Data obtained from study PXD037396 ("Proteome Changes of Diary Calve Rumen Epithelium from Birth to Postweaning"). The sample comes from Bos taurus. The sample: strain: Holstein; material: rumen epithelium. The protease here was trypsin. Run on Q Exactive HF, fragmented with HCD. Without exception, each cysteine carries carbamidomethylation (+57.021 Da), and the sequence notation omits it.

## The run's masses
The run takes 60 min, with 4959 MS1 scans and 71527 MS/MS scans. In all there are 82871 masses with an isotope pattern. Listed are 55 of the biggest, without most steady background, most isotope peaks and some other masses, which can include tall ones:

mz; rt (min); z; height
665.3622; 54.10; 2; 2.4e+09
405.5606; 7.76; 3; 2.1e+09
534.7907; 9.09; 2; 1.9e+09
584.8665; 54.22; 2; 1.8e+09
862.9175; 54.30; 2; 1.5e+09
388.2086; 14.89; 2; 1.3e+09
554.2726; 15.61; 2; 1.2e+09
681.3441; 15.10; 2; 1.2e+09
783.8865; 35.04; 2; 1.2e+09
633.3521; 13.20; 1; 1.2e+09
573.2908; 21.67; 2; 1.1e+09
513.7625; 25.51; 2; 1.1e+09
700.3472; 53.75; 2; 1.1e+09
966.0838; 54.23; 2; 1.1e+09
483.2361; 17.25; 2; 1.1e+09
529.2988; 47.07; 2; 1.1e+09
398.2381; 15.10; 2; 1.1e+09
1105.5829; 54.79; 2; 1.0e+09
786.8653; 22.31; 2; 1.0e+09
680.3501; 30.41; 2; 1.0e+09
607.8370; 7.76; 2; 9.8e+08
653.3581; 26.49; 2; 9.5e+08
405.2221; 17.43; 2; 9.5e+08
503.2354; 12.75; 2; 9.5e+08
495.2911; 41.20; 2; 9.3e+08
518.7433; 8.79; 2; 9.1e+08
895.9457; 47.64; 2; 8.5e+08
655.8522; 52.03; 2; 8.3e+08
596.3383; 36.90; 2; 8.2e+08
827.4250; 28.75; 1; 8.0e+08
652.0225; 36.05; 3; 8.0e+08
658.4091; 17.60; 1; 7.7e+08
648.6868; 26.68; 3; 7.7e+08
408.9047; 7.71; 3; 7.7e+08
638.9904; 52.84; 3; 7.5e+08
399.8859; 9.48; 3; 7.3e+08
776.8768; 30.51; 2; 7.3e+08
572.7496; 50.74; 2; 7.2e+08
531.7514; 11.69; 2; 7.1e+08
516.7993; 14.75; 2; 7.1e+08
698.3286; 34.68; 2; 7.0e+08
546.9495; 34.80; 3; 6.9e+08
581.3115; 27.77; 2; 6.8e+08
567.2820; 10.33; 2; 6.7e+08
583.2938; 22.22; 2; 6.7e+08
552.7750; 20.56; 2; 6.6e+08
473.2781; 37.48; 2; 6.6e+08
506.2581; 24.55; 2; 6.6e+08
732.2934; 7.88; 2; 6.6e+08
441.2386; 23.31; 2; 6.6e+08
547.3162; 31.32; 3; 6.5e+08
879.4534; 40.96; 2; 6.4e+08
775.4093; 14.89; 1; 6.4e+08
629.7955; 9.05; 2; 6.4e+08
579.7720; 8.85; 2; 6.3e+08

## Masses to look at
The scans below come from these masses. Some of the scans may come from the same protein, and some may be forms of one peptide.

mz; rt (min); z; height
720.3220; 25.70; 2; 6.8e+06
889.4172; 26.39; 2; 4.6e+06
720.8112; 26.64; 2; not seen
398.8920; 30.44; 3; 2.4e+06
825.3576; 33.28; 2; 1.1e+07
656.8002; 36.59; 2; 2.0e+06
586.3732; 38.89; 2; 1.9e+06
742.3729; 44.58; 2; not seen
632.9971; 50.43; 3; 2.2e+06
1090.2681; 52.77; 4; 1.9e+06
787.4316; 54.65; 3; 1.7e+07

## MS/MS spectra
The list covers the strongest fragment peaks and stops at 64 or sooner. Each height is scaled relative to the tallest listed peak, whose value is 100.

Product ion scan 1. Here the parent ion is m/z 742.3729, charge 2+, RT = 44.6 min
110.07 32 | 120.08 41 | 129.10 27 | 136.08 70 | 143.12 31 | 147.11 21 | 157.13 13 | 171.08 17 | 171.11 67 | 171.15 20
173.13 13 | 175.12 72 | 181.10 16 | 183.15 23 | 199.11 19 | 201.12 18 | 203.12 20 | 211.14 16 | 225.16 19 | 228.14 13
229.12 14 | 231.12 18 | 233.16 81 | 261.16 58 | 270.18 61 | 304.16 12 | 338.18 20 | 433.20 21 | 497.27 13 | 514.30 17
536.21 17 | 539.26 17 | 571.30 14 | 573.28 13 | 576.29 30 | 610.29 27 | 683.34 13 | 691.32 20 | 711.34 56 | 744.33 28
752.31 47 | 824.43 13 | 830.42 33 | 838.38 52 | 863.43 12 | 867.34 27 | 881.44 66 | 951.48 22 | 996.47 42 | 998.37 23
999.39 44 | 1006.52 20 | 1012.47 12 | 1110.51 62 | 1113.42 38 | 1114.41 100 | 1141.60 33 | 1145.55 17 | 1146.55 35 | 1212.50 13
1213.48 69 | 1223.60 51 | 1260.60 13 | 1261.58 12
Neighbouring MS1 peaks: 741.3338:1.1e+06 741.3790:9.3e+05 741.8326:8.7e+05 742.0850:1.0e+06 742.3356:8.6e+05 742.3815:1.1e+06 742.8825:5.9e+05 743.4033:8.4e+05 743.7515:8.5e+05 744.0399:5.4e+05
Matched peaks: y1 at 175.12 | y5 at 539.26 | y6 at 610.29 | y7 at 711.34 | y9 at 881.44 | y10 at 996.47 | y11 at 1110.51 | y12 at 1223.60 | b2 at 261.16 | y9-H2O at 863.43 | a2 at 233.16 | F immonium at 120.08 | Y immonium at 136.08
Suggested sequence: FLLNDGLTAGYGSR
ID confidence: 90%
From: Calcium-activated chloride channel regulator 2 (CLCA2, A0A3Q1LZW2)
Probable second peptide in the scan: GLVVDMDGFDEER (2+, m/z 741.33): b2 at 171.11 | b3 at 270.18 | y2 at 304.16 | y3 at 433.20 | y6 at 752.31 | y7 at 867.34 | y9 at 1113.42

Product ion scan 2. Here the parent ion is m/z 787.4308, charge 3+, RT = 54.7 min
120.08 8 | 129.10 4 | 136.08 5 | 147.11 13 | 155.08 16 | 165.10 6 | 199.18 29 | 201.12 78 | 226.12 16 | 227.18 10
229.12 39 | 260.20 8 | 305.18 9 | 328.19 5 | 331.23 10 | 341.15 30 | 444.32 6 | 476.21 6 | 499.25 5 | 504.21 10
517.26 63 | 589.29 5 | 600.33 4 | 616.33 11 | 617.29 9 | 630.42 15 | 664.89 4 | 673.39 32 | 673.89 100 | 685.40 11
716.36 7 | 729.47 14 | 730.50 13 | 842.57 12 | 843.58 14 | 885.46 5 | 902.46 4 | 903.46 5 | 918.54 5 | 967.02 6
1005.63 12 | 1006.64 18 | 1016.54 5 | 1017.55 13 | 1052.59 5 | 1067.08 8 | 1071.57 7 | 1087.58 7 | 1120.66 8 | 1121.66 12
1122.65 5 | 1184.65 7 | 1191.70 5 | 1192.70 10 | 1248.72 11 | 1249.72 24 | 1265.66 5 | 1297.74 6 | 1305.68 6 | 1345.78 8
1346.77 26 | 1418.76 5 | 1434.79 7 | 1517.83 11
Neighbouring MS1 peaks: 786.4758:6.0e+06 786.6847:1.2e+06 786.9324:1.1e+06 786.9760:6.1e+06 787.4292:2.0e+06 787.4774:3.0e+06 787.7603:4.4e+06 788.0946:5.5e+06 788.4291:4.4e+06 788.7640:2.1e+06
Matched peaks: y1 at 147.11 | y3 at 305.18 | y5 at 517.26 | y6 at 616.33 | y10 at 1071.57 | y11 at 1184.65 | y12 at 1297.74 | y13 at 1434.79 | b2 at 229.12 | b3 at 328.19 | y1-H2O at 129.10 | y5-H2O at 499.25 | a2 at 201.12
Suggested sequence: DIVTNNGVIHLIDQVLVPDSAK
ID confidence: 90%
From: Periostin (POSTN, D1Z308)
Probable second peptide in the scan: LLPGADYLVSVIALK (2+, m/z 786.47): b2 at 227.18 | y2 at 260.20 | y3 at 331.23 | y4 at 444.32 | y6 at 630.42 | y8 at 842.57 | y9 at 1005.63 | y10 at 1120.66 | y11 at 1191.70 | y12 at 1248.72 | y13 at 1345.78

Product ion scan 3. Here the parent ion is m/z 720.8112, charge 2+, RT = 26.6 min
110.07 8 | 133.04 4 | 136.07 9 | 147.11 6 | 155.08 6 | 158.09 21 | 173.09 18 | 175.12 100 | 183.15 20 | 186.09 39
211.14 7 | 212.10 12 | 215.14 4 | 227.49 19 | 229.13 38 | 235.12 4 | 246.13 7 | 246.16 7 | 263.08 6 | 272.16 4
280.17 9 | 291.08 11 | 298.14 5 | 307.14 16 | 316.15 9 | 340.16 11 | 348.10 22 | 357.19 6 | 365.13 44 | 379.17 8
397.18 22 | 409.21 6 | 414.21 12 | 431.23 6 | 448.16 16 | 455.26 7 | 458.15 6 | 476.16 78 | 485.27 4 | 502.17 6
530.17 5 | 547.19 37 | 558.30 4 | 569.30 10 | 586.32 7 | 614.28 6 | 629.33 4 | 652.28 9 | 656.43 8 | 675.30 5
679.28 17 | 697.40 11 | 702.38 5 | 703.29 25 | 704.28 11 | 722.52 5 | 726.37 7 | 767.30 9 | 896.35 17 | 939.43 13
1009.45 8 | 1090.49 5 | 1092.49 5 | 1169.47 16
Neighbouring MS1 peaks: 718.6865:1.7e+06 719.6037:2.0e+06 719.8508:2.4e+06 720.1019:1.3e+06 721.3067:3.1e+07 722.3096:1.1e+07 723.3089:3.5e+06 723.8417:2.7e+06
Matched peaks: y1 at 175.12 | y5 at 652.28 | y6 at 767.30 | y7 at 896.35 | y8 at 1009.45 | y9 at 1169.47 | b2 at 173.09 | b3 at 272.16 | y1-NH3 at 158.09 | b2-H2O at 155.08 | C(cam) immonium at 133.04
Suggested sequence: TAVCIEN(deam)SCMVR
ID confidence: 98%
From: Periostin (POSTN, D1Z308)

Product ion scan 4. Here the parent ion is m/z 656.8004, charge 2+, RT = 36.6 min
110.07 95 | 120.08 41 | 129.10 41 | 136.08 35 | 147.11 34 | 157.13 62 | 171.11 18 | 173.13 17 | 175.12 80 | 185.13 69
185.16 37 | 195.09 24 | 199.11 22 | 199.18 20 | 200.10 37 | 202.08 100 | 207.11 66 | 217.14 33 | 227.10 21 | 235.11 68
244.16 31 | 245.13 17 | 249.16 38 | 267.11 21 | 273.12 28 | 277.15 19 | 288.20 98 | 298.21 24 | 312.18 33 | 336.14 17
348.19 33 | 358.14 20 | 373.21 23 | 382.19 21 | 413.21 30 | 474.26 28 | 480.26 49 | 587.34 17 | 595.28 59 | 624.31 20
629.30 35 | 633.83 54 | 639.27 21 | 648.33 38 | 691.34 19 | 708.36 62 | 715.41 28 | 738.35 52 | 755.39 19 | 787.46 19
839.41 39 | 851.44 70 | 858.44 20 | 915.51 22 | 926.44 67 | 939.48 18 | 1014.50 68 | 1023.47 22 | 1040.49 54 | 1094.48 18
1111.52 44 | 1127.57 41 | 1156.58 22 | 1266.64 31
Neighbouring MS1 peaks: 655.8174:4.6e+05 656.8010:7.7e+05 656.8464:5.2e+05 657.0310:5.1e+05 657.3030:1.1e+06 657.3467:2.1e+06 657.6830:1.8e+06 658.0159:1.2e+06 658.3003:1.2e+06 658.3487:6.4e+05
Matched peaks: y1 at 175.12 | y4 at 480.26 | y5 at 595.28 | y6 at 708.36 | y7 at 839.41 | y8 at 926.44 | y9 at 1040.49 | y10 at 1111.52 | b2 at 202.08 | b3 at 273.12 | y6-NH3 at 691.34 | y10-NH3 at 1094.48 | F immonium at 120.08
Suggested sequence: SNANSMIDAFSR
ID confidence: 99%
From: Calcium-activated chloride channel regulator 2 (CLCA2, A0A3Q1LZW2)
Probable second peptide in the scan: AILYLNTGYQR (2+, m/z 656.36): b2 at 185.13 | b3 at 298.21 | y5 at 624.31 | y6 at 738.35 | y7 at 851.44 | y8 at 1014.50

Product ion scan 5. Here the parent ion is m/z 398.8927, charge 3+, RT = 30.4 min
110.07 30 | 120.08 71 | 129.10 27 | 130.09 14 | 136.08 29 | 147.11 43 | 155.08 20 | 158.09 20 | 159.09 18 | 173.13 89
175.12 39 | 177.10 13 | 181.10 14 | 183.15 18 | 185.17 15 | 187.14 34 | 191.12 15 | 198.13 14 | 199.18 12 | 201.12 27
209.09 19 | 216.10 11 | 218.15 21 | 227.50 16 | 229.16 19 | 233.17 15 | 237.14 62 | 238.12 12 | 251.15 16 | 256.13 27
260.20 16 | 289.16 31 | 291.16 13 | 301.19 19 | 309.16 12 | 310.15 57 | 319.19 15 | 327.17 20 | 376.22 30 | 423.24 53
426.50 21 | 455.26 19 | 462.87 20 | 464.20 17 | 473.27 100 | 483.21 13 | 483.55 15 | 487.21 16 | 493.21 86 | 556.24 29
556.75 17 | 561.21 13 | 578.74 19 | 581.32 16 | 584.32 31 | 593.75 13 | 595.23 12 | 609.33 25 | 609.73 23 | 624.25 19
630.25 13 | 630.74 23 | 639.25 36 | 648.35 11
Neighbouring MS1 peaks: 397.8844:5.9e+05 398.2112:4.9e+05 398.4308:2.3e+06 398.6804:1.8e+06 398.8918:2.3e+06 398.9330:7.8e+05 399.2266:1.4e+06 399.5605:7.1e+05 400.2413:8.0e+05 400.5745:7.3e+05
Matched peaks: y1 at 147.11 | y2 at 218.15 | y3 at 319.19 | y4 at 376.22 | y5 at 473.27 | y5²⁺ at 237.14 | b3 at 310.15 | b4 at 423.24 | y1-H2O at 129.10 | y1-NH3 at 130.09 | y2-NH3 at 201.12 | y3-H2O at 301.19 | y5-H2O at 455.26 | b2-H2O at 155.08 | internal PGT at 256.13 | internal PGTA at 327.17 | H immonium at 110.07 | W immonium at 159.09
Suggested sequence: TAHLWIPGTAK
ID confidence: 99%
From: Calcium-activated chloride channel regulator 2 (CLCA2, A0A3Q1LZW2)

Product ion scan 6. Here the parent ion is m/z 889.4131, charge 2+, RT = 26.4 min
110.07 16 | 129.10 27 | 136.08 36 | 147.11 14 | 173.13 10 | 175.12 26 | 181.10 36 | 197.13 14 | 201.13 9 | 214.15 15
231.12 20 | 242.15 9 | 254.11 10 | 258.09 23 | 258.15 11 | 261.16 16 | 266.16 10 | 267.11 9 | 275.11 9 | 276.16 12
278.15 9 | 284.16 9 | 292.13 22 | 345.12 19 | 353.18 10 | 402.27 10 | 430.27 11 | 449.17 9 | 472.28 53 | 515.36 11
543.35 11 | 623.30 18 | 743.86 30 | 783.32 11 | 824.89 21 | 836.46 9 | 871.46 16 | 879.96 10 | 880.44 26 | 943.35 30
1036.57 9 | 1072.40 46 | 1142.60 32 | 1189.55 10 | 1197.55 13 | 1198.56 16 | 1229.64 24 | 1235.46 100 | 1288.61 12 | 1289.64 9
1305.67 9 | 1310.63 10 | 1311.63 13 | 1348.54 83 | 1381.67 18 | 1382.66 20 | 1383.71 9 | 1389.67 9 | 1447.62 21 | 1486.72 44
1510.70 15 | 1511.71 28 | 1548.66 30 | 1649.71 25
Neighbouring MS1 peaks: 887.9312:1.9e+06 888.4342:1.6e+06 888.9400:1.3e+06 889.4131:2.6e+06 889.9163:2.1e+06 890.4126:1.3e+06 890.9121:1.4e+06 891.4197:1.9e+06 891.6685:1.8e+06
Matched peaks: y1 at 175.12 | y5 at 623.30 | y6 at 783.32 | y7 at 943.35 | y8 at 1072.40 | y9 at 1235.46 | y10 at 1348.54 | y11 at 1447.62 | y12 at 1548.66 | y13 at 1649.71 | b4 at 430.27 | b5 at 543.35 | a4 at 402.27 | a5 at 515.36 | Y immonium at 136.08
Suggested sequence: KTTVLYECCPGYMR
ID confidence: 90%
From: Periostin (POSTN, D1Z308)

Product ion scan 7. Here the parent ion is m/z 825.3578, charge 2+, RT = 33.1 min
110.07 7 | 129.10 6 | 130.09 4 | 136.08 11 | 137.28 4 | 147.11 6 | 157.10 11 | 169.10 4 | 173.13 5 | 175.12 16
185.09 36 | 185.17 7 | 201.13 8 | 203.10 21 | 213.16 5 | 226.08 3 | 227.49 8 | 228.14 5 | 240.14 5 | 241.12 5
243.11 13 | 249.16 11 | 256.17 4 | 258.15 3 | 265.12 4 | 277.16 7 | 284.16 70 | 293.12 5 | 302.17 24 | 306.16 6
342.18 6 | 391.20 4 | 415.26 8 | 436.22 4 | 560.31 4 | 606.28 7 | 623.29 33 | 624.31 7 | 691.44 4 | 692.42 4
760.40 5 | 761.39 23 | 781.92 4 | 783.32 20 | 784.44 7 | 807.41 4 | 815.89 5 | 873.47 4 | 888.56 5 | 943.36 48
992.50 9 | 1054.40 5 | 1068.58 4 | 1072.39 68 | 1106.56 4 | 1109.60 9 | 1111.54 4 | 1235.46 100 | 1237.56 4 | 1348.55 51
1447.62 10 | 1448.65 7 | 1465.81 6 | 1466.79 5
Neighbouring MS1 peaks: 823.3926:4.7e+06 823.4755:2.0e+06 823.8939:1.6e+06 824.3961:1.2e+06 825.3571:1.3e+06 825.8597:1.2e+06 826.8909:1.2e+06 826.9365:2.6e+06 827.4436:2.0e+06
Compared with scan 6, this peptide measures about 128.11 Da lighter. Shared peaks include that scan's y1, y5, y6, y7, y8, y9, y10 and y11.
Matched peaks: y1 at 175.12 | y2 at 306.16 | y5 at 623.29 | y6 at 783.32 | y7 at 943.36 | y8 at 1072.39 | y9 at 1235.46 | y10 at 1348.55 | y11 at 1447.62 | b2 at 203.10 | b3 at 302.17 | b4 at 415.26 | y5-NH3 at 606.28 | y8-H2O at 1054.40 | b2-H2O at 185.09 | b3-H2O at 284.16 | b5-H2O at 560.31 | internal TV-CO at 173.13 | internal VL-CO at 185.17 | internal TV at 201.13 | internal VL at 213.16 | internal LY-CO at 249.16 | internal YE-CO at 265.12 | internal LY at 277.16 | internal YE at 293.12 | Y immonium at 136.08
Suggested sequence: TTVLYECCPGYMR
ID confidence: 99%
From: Periostin (POSTN, D1Z308)

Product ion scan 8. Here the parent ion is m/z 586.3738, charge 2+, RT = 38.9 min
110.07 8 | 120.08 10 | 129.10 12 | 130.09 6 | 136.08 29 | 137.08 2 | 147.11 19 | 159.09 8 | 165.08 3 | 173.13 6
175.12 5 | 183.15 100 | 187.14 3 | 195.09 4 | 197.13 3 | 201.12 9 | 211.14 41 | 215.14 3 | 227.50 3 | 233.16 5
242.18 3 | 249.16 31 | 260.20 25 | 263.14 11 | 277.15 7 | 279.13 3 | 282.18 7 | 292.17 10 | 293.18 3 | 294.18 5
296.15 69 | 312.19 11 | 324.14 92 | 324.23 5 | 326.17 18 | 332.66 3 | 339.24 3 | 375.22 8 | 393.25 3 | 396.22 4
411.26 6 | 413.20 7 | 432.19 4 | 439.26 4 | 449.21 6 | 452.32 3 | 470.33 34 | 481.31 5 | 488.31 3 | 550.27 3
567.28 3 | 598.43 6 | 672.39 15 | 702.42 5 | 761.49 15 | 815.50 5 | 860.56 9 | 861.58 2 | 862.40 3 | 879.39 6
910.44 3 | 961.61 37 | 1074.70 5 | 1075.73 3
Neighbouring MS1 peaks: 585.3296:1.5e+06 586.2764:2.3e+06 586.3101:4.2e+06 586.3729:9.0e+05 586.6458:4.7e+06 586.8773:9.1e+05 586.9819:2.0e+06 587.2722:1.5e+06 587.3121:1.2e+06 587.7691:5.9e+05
Matched peaks: y1 at 147.11 | y2 at 260.20 | y4 at 470.33 | y5 at 598.43 | y6 at 761.49 | y7 at 860.56 | y8 at 961.61 | y8²⁺ at 481.31 | y9 at 1074.70 | b2 at 211.14 | b3 at 312.19 | b4 at 411.26 | b6 at 702.42 | y1-H2O at 129.10 | y1-NH3 at 130.09 | y2-H2O at 242.18 | y4-H2O at 452.32 | b3-H2O at 294.18 | b4-H2O at 393.25 | a2 at 183.15 | internal TV-CO at 173.13 | internal IT-CO at 187.14 | internal IT-H2O at 197.13 | internal TV at 201.12 | internal IT at 215.14 | internal VY at 263.14 | internal YK at 292.17 | internal PII at 324.23 | internal KPI at 339.24 | Y immonium at 136.08 | Y immonium M+1 at 137.08
Suggested sequence: PITVYKPIIK
ID confidence: 99%
From: a variant or close relative of Periostin (POSTN, D1Z308)

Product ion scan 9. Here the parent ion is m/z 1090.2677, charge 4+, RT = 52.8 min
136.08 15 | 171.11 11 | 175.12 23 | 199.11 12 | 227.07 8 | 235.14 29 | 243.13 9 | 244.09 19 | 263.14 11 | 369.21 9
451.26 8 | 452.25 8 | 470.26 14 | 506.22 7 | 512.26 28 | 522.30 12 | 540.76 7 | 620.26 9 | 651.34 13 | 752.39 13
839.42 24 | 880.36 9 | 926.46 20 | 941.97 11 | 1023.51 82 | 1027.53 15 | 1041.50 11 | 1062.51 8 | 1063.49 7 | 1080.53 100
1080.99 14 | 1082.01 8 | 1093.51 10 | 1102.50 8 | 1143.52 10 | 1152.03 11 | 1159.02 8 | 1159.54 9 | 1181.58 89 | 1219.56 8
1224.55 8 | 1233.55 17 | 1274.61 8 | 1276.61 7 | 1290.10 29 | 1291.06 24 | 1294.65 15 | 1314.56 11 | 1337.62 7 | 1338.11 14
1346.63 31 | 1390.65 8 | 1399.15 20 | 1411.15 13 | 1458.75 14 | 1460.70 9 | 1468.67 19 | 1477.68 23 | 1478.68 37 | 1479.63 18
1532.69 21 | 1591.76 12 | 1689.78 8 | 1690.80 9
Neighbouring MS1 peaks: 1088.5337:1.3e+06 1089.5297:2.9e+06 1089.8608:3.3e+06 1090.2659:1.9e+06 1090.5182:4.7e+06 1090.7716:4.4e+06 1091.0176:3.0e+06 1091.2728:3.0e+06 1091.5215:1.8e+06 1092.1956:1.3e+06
Matched peaks: y1 at 175.12 | y3 at 451.26 | y4 at 522.30 | y5 at 651.34 | y6 at 752.39 | y7 at 839.42 | y8 at 926.46 | y9 at 1023.51 | y9²⁺ at 512.26 | y10 at 1080.53 | y10²⁺ at 540.76 | y11 at 1181.58 | y12 at 1294.65 | b2 at 263.14 | b4 at 506.22 | b7 at 880.36 | b11 at 1314.56 | b14 at 1689.78 | b20²⁺ at 1152.03 | b21²⁺ at 1233.55 | b22²⁺ at 1290.10 | b23²⁺ at 1346.63 | b24²⁺ at 1411.15 | b25²⁺ at 1468.67 | b26²⁺ at 1532.69 | b28³⁺ at 1093.51 | y10-H2O at 1062.51 | y10-NH3 at 1063.49 | b20-NH3²⁺ at 1143.52 | b21-H2O²⁺ at 1224.55 | b23-H2O²⁺ at 1337.62 | b23-NH3²⁺ at 1338.11 | a2 at 235.14 | internal LE at 243.13 | internal QD at 244.09 | internal LTGP at 369.21 | Y immonium at 136.08
Suggested sequence: VYQDMDQPLSHYLVSSSHNTYLLEDQLTGPSSTEAYIR
ID confidence: 99%
From: 1-phosphatidylinositol 4,5-bisphosphate phosphodiesterase delta-1 (PLCD1, P10895)

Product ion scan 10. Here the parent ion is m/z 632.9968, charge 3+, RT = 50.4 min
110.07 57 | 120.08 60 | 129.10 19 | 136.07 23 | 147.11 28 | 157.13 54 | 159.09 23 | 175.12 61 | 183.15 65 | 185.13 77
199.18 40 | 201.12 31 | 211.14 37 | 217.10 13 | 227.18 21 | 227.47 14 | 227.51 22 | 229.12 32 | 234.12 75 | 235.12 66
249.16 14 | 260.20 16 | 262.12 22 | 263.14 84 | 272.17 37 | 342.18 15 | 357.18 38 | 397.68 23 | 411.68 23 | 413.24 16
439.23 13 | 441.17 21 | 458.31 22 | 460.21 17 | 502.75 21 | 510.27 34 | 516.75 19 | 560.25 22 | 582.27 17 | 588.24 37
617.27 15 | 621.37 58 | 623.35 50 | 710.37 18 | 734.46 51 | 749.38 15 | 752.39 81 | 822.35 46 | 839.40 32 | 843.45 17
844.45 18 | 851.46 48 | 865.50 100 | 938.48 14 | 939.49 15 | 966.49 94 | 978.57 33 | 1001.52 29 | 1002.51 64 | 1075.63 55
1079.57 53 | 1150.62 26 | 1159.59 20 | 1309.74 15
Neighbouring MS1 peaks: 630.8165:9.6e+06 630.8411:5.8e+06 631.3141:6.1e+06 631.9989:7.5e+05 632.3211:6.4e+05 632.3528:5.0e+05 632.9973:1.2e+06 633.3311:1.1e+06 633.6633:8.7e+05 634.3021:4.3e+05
Matched peaks: y1 at 175.12 | y4 at 458.31 | y5 at 621.37 | y6 at 734.46 | y7 at 865.50 | y8 at 978.57 | y9 at 1075.63 | y11 at 1309.74 | b4 at 441.17 | b5 at 588.24 | b7 at 822.35 | b7²⁺ at 411.68 | b8²⁺ at 460.21 | b9²⁺ at 516.75 | b10²⁺ at 582.27 | a5 at 560.25 | internal PLM at 342.18 | H immonium at 110.07 | F immonium at 120.08 | Y immonium at 136.07
Suggested sequence: DSTHFPHPLMIYAIVR
ID confidence: 99%
From: Calcium-activated chloride channel regulator 2 (CLCA2, A0A3Q1LZW2)
Probable second peptide in the scan: LALDVEIATYR (2+, m/z 632.35): b2 at 185.13 | b4 at 413.24 | y3 at 439.23 | y4 at 510.27 | y5 at 623.35 | y6 at 752.39 | y7 at 851.46 | y8 at 966.49 | y9 at 1079.57 | y10 at 1150.62

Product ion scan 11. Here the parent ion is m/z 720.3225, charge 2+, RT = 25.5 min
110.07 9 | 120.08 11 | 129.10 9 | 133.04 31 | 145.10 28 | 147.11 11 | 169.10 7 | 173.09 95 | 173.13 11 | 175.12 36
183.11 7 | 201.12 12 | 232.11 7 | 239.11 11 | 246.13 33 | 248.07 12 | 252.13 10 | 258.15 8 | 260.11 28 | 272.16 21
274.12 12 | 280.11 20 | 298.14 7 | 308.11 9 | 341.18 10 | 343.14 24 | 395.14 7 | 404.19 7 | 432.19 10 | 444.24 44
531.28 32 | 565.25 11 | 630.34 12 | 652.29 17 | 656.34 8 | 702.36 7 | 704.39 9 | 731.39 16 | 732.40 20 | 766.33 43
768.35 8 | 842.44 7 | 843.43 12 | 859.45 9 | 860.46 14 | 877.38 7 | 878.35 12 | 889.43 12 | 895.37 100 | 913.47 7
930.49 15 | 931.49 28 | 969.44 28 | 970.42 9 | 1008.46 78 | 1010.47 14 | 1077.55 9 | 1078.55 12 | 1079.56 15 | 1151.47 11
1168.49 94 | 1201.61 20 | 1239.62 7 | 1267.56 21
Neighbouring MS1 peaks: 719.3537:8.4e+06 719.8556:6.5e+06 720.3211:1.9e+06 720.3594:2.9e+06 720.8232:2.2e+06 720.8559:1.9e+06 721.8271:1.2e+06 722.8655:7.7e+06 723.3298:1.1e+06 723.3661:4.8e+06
Against scan 3, the neutral mass is about 0.98 Da lighter. The peaks in common include that scan's b2, b3, y1 and y5. Moved by the same mass: scan 3's y6 to 766.33, y7 to 895.37, y8 to 1008.46, y9 to 1168.49.
Matched peaks: y1 at 175.12 | y4 at 565.25 | y5 at 652.29 | y6 at 766.33 | y7 at 895.37 | y8 at 1008.46 | y9 at 1168.49 | y10 at 1267.56 | b2 at 173.09 | b3 at 272.16 | b4 at 432.19 | y7-NH3 at 878.35 | y9-NH3 at 1151.47 | a2 at 145.10 | internal CI-CO at 246.13 | internal SC at 248.07 | internal VC at 260.11 | internal CI at 274.12 | C(cam) immonium at 133.04
Suggested sequence: TAVCIENSCMVR
ID confidence: 99%
From: Periostin (POSTN, D1Z308)
Probable second peptide in the scan: LSCFAQTVSPAEK (2+, m/z 719.35): y1 at 147.11 | b2 at 201.12 | y4 at 444.24 | y5 at 531.28 | y6 at 630.34 | y8 at 859.45 | y9 at 930.49 | y10 at 1077.55

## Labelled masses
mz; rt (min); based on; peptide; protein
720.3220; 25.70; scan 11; TAVCIENSCMVR; POSTN
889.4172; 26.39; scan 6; KTTVLYECCPGYMR; POSTN
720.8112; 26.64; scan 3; TAVCIEN(deam)SCMVR; POSTN
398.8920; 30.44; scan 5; TAHLWIPGTAK; CLCA2
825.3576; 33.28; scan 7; TTVLYECCPGYMR; POSTN
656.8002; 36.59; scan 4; SNANSMIDAFSR; CLCA2
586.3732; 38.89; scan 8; PITVYKPIIK; a variant or close relative of POSTN
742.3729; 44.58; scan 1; FLLNDGLTAGYGSR; CLCA2
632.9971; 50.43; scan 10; DSTHFPHPLMIYAIVR; CLCA2
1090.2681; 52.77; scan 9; VYQDMDQPLSHYLVSSSHNTYLLEDQLTGPSSTEAYIR; PLCD1
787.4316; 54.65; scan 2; DIVTNNGVIHLIDQVLVPDSAK; POSTN

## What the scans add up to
- Scans 1, 4, 5 and 10: 4 peptides of Calcium-activated chloride channel regulator 2 (CLCA2, A0A3Q1LZW2). These scans cover residues 224-237, 550-561, 640-650 and 693-708 of its 1022 residues.
- Scans 2, 3, 6, 7, 8 and 11: 5 peptides of Periostin (POSTN, D1Z308) or of its close relatives.